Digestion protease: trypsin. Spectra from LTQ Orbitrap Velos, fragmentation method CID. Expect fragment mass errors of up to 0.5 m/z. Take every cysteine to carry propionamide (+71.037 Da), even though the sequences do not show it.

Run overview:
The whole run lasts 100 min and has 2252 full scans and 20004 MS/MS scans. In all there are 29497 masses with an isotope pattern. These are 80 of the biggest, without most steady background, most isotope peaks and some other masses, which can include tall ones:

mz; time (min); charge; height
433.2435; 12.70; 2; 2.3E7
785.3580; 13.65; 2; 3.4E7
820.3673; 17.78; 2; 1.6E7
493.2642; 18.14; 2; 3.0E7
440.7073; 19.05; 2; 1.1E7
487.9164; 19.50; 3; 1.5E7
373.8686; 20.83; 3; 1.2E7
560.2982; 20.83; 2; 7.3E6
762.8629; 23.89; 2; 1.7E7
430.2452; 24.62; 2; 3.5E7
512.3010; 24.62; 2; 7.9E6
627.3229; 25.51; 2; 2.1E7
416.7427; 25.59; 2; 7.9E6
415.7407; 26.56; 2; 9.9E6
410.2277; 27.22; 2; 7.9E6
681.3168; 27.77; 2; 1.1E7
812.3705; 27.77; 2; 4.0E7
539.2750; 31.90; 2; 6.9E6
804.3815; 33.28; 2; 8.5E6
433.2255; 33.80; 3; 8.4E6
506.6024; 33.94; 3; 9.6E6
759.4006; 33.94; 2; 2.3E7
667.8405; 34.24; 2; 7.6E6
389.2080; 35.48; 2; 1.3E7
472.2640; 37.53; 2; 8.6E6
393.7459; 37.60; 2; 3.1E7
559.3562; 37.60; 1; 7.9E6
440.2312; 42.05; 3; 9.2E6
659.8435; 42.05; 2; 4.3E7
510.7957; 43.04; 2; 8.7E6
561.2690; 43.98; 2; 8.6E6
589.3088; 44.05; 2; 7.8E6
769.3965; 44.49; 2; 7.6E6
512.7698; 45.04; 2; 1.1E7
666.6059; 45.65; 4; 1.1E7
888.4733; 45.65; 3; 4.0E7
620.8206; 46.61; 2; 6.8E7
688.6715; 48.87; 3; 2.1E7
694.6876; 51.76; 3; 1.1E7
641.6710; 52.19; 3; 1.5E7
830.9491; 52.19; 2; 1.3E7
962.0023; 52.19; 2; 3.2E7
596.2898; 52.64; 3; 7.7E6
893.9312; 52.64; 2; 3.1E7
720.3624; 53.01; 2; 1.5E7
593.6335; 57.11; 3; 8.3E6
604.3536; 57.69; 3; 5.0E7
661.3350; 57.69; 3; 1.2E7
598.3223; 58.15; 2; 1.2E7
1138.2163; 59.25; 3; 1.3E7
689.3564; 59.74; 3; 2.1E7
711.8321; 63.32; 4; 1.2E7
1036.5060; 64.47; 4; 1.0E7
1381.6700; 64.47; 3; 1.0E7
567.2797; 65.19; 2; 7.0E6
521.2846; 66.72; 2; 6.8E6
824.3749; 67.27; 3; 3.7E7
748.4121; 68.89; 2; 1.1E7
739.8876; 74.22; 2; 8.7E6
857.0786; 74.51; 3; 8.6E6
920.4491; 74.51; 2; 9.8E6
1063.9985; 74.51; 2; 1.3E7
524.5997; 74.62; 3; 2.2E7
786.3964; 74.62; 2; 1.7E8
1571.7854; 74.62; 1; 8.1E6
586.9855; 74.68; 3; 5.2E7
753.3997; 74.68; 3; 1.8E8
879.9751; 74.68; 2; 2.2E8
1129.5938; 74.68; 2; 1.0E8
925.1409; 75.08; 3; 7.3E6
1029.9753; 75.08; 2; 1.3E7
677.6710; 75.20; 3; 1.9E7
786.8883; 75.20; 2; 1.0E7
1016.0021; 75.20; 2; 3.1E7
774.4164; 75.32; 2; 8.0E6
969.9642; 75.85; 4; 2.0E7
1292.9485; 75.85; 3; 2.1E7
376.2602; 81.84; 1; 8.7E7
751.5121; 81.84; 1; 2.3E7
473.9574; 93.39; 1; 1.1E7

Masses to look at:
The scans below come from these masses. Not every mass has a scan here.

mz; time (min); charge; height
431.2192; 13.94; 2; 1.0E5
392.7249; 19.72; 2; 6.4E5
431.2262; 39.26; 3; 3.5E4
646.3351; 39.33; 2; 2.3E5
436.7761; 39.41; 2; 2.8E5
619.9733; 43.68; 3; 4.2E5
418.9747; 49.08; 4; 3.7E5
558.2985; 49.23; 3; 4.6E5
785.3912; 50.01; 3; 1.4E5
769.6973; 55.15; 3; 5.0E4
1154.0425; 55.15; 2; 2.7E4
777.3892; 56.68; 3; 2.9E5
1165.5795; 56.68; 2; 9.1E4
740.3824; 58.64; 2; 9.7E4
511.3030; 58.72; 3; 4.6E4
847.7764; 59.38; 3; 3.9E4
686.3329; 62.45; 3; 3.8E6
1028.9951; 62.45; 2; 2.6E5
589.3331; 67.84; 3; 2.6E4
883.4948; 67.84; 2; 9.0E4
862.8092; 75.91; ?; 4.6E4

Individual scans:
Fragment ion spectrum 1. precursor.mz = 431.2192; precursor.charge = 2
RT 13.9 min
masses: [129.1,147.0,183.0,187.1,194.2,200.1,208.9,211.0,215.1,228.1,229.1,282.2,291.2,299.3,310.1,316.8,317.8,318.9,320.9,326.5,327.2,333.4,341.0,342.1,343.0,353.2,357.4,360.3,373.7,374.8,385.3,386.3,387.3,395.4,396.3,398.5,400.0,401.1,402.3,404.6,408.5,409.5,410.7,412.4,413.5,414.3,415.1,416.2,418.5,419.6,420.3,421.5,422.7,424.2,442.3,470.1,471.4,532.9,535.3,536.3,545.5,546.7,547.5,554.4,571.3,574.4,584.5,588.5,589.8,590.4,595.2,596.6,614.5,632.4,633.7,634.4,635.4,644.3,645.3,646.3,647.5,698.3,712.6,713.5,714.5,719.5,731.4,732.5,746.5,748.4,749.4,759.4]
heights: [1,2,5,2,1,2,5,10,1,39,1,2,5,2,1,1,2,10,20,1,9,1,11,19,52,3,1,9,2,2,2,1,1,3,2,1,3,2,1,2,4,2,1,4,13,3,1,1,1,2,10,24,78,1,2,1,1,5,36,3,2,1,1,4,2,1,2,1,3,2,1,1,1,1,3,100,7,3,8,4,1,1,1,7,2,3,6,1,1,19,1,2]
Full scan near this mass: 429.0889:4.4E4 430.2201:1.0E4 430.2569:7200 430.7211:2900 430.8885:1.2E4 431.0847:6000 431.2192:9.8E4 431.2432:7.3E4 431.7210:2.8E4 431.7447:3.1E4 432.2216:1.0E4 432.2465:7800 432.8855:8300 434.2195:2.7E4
Leading candidate: LNVDEGSK, confident, 99%
Peak labels: y3 291.2, y4 420.3, y5 535.3, y6 634.4, y7 748.4, b2 228.1, b3 327.2, b4 442.3, y7-NH3 731.4, a2 200.1, b2-NH3 or y4 2+ 211.0, y5 isotope 536.3, y6 isotope 635.4, y7-NH3 isotope 732.5, y7 isotope 749.4

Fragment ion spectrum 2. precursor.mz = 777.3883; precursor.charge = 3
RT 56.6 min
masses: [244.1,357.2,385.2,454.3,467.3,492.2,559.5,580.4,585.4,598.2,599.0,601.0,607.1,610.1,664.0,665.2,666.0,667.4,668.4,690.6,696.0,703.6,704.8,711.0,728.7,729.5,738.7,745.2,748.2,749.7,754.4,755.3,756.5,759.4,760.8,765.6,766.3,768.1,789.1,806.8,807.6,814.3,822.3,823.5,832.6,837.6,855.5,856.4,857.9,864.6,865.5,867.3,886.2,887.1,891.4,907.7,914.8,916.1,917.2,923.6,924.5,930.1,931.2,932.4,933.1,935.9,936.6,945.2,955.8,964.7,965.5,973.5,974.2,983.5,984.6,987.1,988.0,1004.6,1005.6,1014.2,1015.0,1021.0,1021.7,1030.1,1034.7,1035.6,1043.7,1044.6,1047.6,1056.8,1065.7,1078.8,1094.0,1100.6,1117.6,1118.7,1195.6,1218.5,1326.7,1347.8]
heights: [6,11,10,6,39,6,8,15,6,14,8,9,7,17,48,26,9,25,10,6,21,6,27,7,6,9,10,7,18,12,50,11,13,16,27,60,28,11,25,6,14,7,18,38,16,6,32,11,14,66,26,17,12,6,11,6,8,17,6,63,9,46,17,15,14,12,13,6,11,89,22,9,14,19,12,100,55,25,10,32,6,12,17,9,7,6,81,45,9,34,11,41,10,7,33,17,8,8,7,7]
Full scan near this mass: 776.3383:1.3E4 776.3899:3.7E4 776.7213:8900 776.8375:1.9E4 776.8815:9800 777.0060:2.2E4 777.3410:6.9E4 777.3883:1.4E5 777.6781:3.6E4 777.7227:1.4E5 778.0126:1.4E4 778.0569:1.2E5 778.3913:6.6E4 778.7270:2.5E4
Leading candidate: VTAIGGDNYIITEQTSSLYER, confident, 99%
Peak labels: y3 467.3, y4 580.4, y5 667.4, y6 754.4, y7 855.5, y8 983.5, y8 2+ 492.2, y11 1326.7, y11 2+ 664.0, y16 2+ 945.2, y17 2+ 973.5, y18 2+ 1030.1, y19 2+ 1065.7, b4 385.2, b9 891.4, b10 1004.6, b11 1117.6, b11 2+ 559.5, b12 2+ 610.1, b13 1347.8, b14 2+ 738.7, b15 2+ 789.1, b16 2+ 832.6, b19 2+ 1014.2, b20 2+ 1078.8, y7-H2O 837.6, y10-H2O 1195.6, b11-NH3 1100.6, b12-H2O 2+ 601.0, b14-H2O 2+ 729.5, b16-H2O 2+ 823.5, b18-H2O 2+ 923.6, y5 isotope 668.4, y6 isotope 755.3, y7 isotope 856.4, y8 isotope 984.6, b10 isotope 1005.6, b11 isotope 1118.7

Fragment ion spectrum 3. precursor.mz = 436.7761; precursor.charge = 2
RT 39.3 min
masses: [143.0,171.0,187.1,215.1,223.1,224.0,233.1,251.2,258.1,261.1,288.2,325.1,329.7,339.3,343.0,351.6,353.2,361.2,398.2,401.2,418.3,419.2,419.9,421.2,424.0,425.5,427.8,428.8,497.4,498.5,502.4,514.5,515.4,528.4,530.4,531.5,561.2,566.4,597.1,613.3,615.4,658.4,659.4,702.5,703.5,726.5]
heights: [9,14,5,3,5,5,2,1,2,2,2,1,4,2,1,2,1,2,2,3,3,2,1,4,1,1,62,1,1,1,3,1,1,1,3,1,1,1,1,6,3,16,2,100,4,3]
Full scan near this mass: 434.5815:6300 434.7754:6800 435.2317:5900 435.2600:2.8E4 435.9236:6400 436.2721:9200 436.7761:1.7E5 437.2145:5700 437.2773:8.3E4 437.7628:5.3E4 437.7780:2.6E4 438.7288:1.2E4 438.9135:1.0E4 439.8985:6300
Leading candidate: AVSIEIIK, probable, 90%
Peak labels: y4 502.4, y5 615.4, y6 702.5, y7 2+ 401.2, b2 171.0, b6 613.3, b7 726.5, a2 143.0, parent-H2O 2+ 427.8, y6 isotope 703.5

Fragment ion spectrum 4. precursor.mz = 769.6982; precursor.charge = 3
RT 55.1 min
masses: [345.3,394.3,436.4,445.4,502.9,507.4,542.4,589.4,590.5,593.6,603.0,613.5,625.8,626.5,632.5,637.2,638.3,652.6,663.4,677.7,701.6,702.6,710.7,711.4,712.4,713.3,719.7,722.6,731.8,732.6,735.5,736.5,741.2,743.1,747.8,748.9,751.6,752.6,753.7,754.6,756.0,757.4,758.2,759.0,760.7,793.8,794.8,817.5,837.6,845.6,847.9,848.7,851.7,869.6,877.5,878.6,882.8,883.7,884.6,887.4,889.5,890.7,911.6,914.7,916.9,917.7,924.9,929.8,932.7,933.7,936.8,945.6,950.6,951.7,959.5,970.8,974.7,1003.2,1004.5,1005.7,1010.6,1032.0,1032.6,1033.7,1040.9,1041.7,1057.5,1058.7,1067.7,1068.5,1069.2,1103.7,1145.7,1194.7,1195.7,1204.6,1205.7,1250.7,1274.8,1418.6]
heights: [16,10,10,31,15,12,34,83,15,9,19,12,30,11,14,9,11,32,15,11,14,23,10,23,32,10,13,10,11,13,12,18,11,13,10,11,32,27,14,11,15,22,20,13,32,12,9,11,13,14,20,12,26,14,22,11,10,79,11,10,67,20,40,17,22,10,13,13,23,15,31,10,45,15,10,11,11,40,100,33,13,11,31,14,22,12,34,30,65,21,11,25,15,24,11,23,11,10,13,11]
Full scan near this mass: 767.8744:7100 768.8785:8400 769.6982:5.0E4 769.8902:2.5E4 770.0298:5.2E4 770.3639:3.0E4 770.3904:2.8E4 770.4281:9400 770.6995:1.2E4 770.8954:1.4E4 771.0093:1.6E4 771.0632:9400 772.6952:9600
Leading candidate: GEGQAVACGGGVFVDPENIGTMK, confident, 99%
Peak labels: y4 436.4, y6 663.4, y8 889.5, y8 2+ 445.4, y9 1004.5, y9 2+ 502.9, y10 1103.7, y11 1250.7, y11 2+ 625.8, y14 2+ 732.6, y15 2+ 760.7, y16 2+ 847.9, y17 2+ 883.7, y20 2+ 1032.6, b6 542.4, b12 1057.5, b13 1204.6, b13 2+ 603.0, b14 2+ 652.6, b19 2+ 936.8, y8 isotope 890.7, y9 isotope 1005.7, b13 isotope 1205.7

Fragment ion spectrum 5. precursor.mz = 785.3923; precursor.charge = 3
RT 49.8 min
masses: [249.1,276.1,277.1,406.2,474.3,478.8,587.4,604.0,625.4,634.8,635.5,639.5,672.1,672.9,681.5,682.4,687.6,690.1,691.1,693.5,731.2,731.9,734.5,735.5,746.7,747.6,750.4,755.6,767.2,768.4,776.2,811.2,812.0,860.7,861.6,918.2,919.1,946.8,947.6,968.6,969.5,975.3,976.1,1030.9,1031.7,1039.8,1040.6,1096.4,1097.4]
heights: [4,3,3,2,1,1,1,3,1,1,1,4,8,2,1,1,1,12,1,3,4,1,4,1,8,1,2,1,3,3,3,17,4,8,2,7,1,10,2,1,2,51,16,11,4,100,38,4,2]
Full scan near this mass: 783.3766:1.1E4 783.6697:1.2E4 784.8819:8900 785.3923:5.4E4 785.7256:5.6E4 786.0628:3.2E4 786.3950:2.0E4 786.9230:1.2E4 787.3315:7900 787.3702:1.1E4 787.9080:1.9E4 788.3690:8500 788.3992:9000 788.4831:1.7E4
Leading candidate: YLEGGDVEITASYPAGAIRDTR, confident, 99%
Peak labels: y2 276.1, y11 2+ 604.0, y12 2+ 639.5, y13 2+ 690.1, y14 2+ 746.7, y15 2+ 811.2, y16 2+ 860.7, y17 2+ 918.2, y18 2+ 946.8, y19 2+ 975.3, y20 3+ 693.5, y21 2+ 1096.4, b2 277.1, b7 734.5, a2 249.1, y20 2+ or b20 2+ 1039.8, b7 isotope 735.5

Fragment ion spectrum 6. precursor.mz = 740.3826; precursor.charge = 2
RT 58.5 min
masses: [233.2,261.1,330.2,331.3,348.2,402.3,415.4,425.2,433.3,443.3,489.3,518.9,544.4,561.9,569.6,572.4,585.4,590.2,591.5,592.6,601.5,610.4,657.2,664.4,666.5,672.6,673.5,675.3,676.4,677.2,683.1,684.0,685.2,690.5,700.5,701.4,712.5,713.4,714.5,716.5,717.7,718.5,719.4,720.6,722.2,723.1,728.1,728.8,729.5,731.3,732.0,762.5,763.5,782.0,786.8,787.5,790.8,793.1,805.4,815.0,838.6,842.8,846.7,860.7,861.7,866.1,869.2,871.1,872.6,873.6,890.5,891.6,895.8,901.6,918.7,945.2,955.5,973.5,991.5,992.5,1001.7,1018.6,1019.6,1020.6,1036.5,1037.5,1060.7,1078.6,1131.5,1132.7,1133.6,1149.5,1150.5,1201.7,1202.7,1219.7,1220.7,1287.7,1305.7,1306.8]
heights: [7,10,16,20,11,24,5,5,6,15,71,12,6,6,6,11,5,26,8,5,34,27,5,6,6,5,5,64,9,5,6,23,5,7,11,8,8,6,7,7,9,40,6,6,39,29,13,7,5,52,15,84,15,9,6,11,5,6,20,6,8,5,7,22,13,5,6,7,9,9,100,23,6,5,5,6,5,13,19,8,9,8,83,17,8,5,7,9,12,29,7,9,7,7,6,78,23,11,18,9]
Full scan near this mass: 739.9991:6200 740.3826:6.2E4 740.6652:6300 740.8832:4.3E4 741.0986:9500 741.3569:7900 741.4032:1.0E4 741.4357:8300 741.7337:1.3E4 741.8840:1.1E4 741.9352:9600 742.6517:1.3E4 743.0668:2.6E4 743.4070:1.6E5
Leading candidate: IFSLEQSWSAGVR, confident, 99%
Peak labels: y3 331.3, y4 402.3, y5 489.3, y6 675.3, y7 762.5, y8 890.5, y9 1019.6, y10 1132.7, y11 1219.7, y11 2+ 610.4, y12 2+ 684.0, b2 261.1, b3 348.2, b6 718.5, b7 805.4, b8 991.5, b9 1078.6, b10 1149.5, b12 1305.7, y11-H2O 1201.7, y11-H2O 2+ 601.5, b3-H2O 330.2, b4-H2O 443.3, b5-H2O 572.4, b6-H2O 700.5, b7-H2O 787.5, b8-H2O 973.5, b10-H2O 1131.5, b12-H2O 1287.7, a2 233.2, a4 433.3, a6 690.5, parent-H2O 2+ 731.3, y6 isotope 676.4, b6 isotope 719.4, y7 isotope 763.5, y8 isotope 891.6, b8 isotope 992.5, y9 isotope 1020.6, y10 isotope 1133.6, b10 isotope 1150.5, y11 isotope 1220.7, b12 isotope 1306.8

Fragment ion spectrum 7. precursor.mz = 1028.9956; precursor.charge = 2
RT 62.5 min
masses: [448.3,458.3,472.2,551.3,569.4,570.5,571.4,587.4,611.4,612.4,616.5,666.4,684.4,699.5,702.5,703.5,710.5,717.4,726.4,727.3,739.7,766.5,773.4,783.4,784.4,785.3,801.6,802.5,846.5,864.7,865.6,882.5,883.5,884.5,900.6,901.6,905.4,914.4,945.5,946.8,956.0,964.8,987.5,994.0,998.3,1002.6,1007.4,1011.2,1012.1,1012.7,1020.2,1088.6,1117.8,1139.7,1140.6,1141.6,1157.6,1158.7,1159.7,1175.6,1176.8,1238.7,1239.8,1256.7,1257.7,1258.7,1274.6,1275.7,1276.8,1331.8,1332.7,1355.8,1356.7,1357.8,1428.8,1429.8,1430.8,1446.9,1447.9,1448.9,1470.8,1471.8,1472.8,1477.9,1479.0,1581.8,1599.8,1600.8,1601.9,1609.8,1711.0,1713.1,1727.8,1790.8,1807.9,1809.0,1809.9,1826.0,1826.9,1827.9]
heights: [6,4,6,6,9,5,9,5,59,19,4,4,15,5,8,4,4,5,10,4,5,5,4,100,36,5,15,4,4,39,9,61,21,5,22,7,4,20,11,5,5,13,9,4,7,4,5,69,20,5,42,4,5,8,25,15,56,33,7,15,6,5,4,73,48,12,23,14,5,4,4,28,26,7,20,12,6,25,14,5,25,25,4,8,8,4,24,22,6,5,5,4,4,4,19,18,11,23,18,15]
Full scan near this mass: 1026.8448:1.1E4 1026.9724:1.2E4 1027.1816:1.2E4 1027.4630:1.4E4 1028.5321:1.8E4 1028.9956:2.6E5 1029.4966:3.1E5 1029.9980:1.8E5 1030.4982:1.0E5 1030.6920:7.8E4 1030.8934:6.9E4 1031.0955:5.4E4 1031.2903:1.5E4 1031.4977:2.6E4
Leading candidate: ETVKEDVVQFVGDYTDGR, confident, 99%
Peak labels: y4 448.3, y5 611.4, y6 726.4, y7 783.4, y8 882.5, y10 1157.6, y11 1256.7, y12 1355.8, y13 1470.8, y14 1599.8, y15 1727.8, y15 2+ 864.7, y17 2+ 964.8, b4 458.3, b5 587.4, b6 702.5, b7 801.6, b8 900.6, b10 1175.6, b11 1274.6, b12 1331.8, b13 1446.9, b14 1609.8, b15 1711.0, b16 1826.0, y7-NH3 766.5, y10-H2O 1139.7, y10-NH3 1140.6, y11-H2O 1238.7, y14-H2O 1581.8, b5-H2O 569.4, b6-H2O 684.4, b13-H2O 1428.8, b16-H2O 1807.9, a7 773.4, parent-H2O 2+ 1020.2, y5 isotope 612.4, b6 isotope 703.5, y6 isotope 727.3, y7 isotope 784.4, b7 isotope 802.5, b8 isotope 901.6, y10-NH3 isotope 1141.6, y10 isotope 1158.7, y11-H2O isotope 1239.8, y11 isotope 1257.7, b11 isotope 1275.7, b12 isotope 1332.7, y12 isotope 1356.7, b13 isotope 1447.9, y13 isotope 1471.8, y14 isotope 1600.8

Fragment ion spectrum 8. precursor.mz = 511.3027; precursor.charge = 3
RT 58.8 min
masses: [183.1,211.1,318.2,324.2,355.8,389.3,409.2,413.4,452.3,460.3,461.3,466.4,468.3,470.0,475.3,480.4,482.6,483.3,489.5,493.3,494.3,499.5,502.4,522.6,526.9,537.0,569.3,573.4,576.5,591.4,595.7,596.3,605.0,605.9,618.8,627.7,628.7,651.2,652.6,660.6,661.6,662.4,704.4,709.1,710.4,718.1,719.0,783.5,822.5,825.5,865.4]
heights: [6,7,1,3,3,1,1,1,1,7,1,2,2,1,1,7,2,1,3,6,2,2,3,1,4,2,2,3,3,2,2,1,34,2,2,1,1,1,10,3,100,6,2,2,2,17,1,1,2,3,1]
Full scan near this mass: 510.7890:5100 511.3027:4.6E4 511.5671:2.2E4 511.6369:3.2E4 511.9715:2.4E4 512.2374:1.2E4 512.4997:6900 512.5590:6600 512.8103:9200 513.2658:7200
Leading candidate: PLLGVNIDHIATLR, confident, 99%
Peak labels: y4 460.3, y5 573.4, y6 710.4, y6 2+ 355.8, y7 825.5, y9 2+ 526.9, y11 2+ 605.0, y12 2+ 661.6, y13 2+ 718.1, b2 211.1, b3 324.2, y12-H2O 2+ 652.6, a2 183.1, y4 isotope 461.3

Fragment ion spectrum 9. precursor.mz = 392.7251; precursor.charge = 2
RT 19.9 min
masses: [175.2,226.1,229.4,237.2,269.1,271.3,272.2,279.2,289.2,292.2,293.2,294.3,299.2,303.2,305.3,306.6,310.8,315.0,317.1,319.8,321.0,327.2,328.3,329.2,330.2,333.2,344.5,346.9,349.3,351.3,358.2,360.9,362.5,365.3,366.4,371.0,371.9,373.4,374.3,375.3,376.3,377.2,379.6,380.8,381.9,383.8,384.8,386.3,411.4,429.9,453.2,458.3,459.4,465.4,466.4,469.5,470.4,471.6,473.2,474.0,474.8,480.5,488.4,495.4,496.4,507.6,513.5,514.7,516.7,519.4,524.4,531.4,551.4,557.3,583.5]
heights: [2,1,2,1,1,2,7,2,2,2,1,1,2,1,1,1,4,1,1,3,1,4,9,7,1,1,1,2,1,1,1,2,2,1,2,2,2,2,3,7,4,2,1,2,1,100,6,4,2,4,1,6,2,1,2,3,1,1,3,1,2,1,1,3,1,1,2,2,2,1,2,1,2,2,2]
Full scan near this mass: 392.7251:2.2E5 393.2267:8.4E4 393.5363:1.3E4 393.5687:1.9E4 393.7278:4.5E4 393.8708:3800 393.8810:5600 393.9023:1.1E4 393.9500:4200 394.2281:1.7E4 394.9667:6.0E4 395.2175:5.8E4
Leading candidate: unknown

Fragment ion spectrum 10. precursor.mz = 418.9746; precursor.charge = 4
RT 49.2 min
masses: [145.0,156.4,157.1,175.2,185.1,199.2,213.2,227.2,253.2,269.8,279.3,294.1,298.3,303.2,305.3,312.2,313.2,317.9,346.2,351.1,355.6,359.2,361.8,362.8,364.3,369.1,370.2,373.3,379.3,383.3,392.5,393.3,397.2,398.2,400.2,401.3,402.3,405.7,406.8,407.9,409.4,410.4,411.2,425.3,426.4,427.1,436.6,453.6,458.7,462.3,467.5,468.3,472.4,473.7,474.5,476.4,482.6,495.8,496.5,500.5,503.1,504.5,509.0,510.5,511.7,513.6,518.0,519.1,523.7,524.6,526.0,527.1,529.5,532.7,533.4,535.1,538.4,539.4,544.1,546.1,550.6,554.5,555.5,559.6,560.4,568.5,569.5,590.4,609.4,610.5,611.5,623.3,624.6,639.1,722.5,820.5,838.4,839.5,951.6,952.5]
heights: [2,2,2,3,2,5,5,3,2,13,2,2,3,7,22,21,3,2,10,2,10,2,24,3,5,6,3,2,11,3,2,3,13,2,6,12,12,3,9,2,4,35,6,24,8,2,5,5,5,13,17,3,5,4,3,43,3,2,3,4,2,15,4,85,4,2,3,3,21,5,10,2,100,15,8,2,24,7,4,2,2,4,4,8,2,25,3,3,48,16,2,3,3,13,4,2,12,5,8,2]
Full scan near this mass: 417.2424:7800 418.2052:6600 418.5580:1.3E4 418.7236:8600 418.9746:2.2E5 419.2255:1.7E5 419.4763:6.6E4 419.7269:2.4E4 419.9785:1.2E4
Leading candidate: SGDHPESQLIAILHR, confident, 99%
Peak labels: y1 175.2, y3 425.3, y4 538.4, y4 2+ 269.8, y5 609.4, y5 2+ 305.3, y6 722.5, y6 2+ 361.8, y9 2+ 526.0, y10 2+ 590.4, y11 2+ 639.1, y13 3+ 510.5, y14 3+ 529.5, b2 145.0, b4 397.2, b6 623.3, b7 2+ 355.6, b8 838.4, b9 2+ 476.4, b10 2+ 532.7, b11 2+ 568.5, y2 or b6 2+ 312.2, b4 isotope 398.2, y3 isotope 426.4, y4 isotope 539.4, y5 isotope 610.5, b8 isotope 839.5

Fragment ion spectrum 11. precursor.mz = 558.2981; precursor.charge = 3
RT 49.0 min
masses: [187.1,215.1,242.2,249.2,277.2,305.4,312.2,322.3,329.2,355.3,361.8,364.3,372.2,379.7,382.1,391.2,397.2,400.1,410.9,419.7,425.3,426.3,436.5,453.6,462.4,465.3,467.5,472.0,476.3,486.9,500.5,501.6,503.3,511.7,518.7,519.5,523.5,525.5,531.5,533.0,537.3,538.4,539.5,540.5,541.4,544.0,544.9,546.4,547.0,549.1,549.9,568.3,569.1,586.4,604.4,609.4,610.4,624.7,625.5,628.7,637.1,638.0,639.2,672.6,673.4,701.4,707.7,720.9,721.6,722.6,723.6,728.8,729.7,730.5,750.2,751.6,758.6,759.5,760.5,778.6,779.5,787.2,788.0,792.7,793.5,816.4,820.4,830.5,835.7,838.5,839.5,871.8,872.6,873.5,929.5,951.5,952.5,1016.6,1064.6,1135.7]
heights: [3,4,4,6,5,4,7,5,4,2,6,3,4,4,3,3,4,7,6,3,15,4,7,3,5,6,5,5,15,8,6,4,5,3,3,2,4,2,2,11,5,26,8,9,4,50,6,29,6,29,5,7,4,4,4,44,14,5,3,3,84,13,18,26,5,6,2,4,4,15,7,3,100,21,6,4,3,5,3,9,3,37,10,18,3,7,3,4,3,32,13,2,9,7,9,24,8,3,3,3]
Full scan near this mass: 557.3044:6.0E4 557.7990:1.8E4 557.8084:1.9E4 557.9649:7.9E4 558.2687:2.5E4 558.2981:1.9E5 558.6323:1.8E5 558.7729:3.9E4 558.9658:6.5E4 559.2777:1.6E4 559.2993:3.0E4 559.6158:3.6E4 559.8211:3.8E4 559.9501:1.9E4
Same neutral mass as scan 10, at another charge and at about the same time. Recurring here: that scan's b4, b8, b10 2+, y3, y4, y5, y6 and y11 2+.
Leading candidate: SGDHPESQLIAILHR, confident, 99%
Peak labels: y3 425.3, y4 538.4, y5 609.4, y6 722.6, y7 835.7, y11 2+ 639.2, b4 397.2, b8 838.5, b8 2+ 419.7, b9 951.5, b10 1064.6, b10 2+ 533.0, b11 1135.7, b13-H2O 2+ 672.6, b9 2+ or b5-H2O 476.3, y3 isotope 426.3, y4 isotope 539.5, y5 isotope 610.4, y6 isotope 723.6, b8 isotope 839.5, b9 isotope 952.5

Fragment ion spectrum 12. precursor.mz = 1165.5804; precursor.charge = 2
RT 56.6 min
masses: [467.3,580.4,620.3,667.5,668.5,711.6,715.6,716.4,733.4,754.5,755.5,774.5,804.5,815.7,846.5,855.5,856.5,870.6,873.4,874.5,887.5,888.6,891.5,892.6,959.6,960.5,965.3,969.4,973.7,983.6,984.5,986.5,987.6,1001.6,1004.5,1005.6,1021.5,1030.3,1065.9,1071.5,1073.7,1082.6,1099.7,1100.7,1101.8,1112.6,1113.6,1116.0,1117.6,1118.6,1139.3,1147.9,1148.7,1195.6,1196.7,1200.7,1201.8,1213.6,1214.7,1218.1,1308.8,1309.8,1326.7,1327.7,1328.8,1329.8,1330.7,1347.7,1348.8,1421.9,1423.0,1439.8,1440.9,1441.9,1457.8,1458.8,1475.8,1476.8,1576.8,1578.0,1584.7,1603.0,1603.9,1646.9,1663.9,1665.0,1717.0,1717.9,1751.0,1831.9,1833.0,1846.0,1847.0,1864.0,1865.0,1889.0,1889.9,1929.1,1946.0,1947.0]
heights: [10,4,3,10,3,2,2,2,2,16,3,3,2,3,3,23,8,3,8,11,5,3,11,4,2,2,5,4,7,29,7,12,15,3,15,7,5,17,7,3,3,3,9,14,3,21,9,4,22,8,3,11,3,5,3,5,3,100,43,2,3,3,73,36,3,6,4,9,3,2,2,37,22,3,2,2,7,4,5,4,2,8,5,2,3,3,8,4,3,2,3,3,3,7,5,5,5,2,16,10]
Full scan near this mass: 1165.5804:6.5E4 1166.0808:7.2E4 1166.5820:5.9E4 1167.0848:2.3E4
Same neutral mass as scan 2, at another charge and at about the same time. Shared peaks include scan 2's y4, y5, y6, y7, y8, y11, y17 2+ and y18 2+.
Leading candidate: VTAIGGDNYIITEQTSSLYER, confident, 99%
Peak labels: y3 467.3, y4 580.4, y5 667.5, y6 754.5, y7 855.5, y8 983.6, y9 1112.6, y10 1213.6, y11 1326.7, y12 1439.8, y13 1603.0, y14 1717.0, y15 1831.9, y16 1889.0, y17 1946.0, y17 2+ 973.7, y18 2+ 1030.3, b9 891.5, b10 1004.5, b11 1117.6, b13 1347.7, b14 1475.8, b15 1576.8, b16 1663.9, b17 1751.0, b18 1864.0, y10-H2O 1195.6, y11-H2O 1308.8, b9-H2O 873.4, b9-NH3 874.5, b10-H2O 986.5, b10-NH3 987.6, b11-H2O 1099.7, b11-NH3 1100.7, b12-H2O 1200.7, b13-H2O 1329.8, b14-H2O 1457.8, b14-NH3 1458.8, b16-NH3 1646.9, b18-H2O 1846.0, y5 isotope 668.5, y6 isotope 755.5, y7 isotope 856.5, b9 isotope 892.6, y8 isotope 984.5, b10 isotope 1005.6, b11-NH3 isotope 1101.8, y9 isotope 1113.6, b11 isotope 1118.6, y10 isotope 1214.7, y11-H2O isotope 1309.8, y11 isotope 1327.7, b13 isotope 1348.8, y12 isotope 1440.9, b14 isotope 1476.8, b15 isotope 1578.0, y13 isotope 1603.9, y14 isotope 1717.9, y15 isotope 1833.0, b18 isotope 1865.0, y16 isotope 1889.9, y17 isotope 1947.0

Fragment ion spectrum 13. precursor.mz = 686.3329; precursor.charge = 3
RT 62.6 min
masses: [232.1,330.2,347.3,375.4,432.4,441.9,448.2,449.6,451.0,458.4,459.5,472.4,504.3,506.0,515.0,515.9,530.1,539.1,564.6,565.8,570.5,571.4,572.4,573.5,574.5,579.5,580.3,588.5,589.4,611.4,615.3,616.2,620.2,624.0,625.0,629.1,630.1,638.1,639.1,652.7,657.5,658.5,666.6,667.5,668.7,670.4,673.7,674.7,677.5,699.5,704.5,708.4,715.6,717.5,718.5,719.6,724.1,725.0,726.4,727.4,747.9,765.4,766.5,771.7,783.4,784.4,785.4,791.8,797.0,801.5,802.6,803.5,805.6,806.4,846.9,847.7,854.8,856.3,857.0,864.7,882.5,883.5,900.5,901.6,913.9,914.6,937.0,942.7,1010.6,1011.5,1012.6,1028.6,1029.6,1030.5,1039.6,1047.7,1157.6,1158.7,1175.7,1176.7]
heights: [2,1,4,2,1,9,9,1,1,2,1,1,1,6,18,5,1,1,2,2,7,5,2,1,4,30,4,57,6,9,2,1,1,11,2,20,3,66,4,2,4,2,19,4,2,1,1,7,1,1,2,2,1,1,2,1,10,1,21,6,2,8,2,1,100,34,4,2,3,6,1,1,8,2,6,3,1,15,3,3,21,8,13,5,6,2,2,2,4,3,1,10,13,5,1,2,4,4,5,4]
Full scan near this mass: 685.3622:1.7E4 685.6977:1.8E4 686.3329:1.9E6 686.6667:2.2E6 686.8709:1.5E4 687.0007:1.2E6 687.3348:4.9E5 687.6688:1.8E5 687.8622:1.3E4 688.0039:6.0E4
Same neutral mass as scan 7, at another charge and at about the same time. Shared peaks include that scan's b8, b10, y4, y5, y6, y7, y8 and y15 2+.
Leading candidate: ETVKEDVVQFVGDYTDGR, confident, 99%
Peak labels: y3 347.3, y4 448.2, y5 611.4, y6 726.4, y7 783.4, y8 882.5, y9 1029.6, y10 2+ 579.5, y15 2+ 864.7, b7 801.5, b8 900.5, b9 1028.6, b9 2+ 515.0, b10 1175.7, b10 2+ 588.5, b11 2+ 638.1, b12 2+ 666.6, b13 2+ 724.1, b14 2+ 805.6, b15 2+ 856.3, y7-H2O 765.4, b9-H2O 1010.6, b15-H2O 2+ 846.9, y8 2+ or b8-H2O 2+ 441.9, y11 2+ or b11-H2O 2+ 629.1, y6 isotope 727.4, y7 isotope 784.4, b7 isotope 802.6, b8 isotope 901.6, y9 isotope 1030.5, b10 isotope 1176.7

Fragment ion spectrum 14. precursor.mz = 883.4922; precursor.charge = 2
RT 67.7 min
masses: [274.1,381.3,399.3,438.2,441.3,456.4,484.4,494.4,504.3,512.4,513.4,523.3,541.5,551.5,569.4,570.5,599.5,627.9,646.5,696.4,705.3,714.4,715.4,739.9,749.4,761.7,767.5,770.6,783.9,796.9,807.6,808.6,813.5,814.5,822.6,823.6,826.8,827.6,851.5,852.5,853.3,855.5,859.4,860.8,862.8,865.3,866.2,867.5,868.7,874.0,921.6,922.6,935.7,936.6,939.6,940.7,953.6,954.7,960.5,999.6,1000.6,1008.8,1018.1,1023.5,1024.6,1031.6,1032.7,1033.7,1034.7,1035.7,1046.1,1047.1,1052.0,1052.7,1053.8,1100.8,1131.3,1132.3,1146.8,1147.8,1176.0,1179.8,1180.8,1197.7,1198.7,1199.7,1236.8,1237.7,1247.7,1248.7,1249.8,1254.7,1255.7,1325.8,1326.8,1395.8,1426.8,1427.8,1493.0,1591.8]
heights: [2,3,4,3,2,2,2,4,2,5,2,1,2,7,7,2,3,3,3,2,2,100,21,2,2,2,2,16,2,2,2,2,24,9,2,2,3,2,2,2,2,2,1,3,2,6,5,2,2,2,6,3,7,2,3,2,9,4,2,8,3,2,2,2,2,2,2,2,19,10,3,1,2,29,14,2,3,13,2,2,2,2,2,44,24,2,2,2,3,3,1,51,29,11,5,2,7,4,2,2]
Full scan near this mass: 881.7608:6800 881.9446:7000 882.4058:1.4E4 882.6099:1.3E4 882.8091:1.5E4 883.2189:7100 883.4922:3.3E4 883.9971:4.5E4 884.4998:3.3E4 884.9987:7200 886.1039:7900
Leading candidate: ILITAGPTWVPIDDVR, confident, 99%
Peak labels: y4 504.3, y6 714.4, y7 813.5, y8 999.6, y10 1197.7, y11 1254.7, y11 2+ 627.9, y12 1325.8, y13 1426.8, y14 2+ 770.6, b5 512.4, b6 569.4, b8 767.5, b9 953.6, b10 1052.7, b14 1493.0, b15 1591.8, y6-H2O 696.4, y10-H2O 1179.8, b5-H2O 494.4, b6-H2O 551.5, b8-H2O 749.4, b9-H2O 935.7, b10-H2O 1034.7, a5 484.4, a6 541.5, b5 isotope 513.4, b6 isotope 570.5, y6 isotope 715.4, y7 isotope 814.5, b9-H2O isotope 936.6, b9 isotope 954.7, y8 isotope 1000.6, b10-H2O isotope 1035.7, b10 isotope 1053.8, y10 isotope 1198.7, y11 isotope 1255.7, y12 isotope 1326.8, y13 isotope 1427.8

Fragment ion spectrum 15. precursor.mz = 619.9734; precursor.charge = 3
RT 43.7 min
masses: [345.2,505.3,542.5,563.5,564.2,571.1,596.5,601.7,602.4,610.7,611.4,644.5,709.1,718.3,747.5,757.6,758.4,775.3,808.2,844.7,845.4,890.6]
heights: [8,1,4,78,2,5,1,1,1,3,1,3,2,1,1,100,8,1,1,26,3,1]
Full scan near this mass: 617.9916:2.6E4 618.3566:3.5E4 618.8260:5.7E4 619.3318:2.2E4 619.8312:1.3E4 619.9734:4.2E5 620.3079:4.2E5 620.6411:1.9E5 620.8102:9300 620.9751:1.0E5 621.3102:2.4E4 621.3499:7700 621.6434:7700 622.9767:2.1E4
Leading candidate: AVCPEFGPPGRPDFAAR, probable, 90%
Peak labels: y10 2+ 542.5, y12 2+ 644.5, y14 2+ 757.6, y15 2+ 844.7, y15 3+ 563.5, b3 345.2

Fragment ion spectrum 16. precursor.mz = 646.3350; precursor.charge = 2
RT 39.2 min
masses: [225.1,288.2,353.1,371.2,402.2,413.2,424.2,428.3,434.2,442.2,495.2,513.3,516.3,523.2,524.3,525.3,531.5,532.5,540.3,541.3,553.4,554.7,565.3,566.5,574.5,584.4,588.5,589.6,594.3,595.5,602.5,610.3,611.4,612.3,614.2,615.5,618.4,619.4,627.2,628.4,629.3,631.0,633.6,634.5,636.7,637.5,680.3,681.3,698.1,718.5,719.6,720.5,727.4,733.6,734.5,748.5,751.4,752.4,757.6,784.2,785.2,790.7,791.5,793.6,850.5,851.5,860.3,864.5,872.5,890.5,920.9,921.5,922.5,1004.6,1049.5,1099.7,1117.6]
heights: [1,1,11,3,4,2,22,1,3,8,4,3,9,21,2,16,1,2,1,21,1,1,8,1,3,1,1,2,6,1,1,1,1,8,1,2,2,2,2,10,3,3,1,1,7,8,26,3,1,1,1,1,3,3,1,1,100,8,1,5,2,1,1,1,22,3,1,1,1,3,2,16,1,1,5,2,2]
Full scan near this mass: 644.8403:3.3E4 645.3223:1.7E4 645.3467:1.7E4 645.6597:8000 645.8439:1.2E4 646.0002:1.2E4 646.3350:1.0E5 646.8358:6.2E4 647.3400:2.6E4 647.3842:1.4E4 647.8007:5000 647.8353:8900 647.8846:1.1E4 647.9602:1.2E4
Leading candidate: EIQAVADYNIR, confident, 99%
Peak labels: y3 402.2, y4 565.3, y5 680.3, y6 751.4, y7 850.5, y8 921.5, y9 1049.5, y9 2+ 525.3, b3 371.2, b4 442.2, b5 541.3, b6 612.3, b7 727.4, b8 890.5, b10 1117.6, y9-H2O 2+ 516.3, b3-H2O 353.1, b4-H2O 424.2, b5-H2O 523.2, b6-H2O 594.3, b10-H2O 1099.7, a5 513.3, parent-H2O 2+ 637.5, y4 isotope 566.5, y5 isotope 681.3, y6 isotope 752.4, y7 isotope 851.5, y8 isotope 922.5

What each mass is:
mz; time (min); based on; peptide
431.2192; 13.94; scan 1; LNVDEGSK
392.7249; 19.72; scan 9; no label
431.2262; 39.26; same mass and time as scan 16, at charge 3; EIQAVADYNIR
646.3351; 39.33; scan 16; EIQAVADYNIR
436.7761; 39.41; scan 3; AVSIEIIK
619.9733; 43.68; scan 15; AVCPEFGPPGRPDFAAR
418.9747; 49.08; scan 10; SGDHPESQLIAILHR
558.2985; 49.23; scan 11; SGDHPESQLIAILHR
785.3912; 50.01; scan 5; YLEGGDVEITASYPAGAIRDTR
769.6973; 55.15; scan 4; GEGQAVACGGGVFVDPENIGTMK
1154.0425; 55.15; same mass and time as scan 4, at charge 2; GEGQAVACGGGVFVDPENIGTMK
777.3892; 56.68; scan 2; VTAIGGDNYIITEQTSSLYER
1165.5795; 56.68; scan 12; VTAIGGDNYIITEQTSSLYER
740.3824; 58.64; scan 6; IFSLEQSWSAGVR
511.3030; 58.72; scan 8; PLLGVNIDHIATLR
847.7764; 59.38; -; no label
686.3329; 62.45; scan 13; ETVKEDVVQFVGDYTDGR
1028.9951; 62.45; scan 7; ETVKEDVVQFVGDYTDGR
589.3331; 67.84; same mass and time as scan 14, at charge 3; ILITAGPTWVPIDDVR
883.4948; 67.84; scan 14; ILITAGPTWVPIDDVR
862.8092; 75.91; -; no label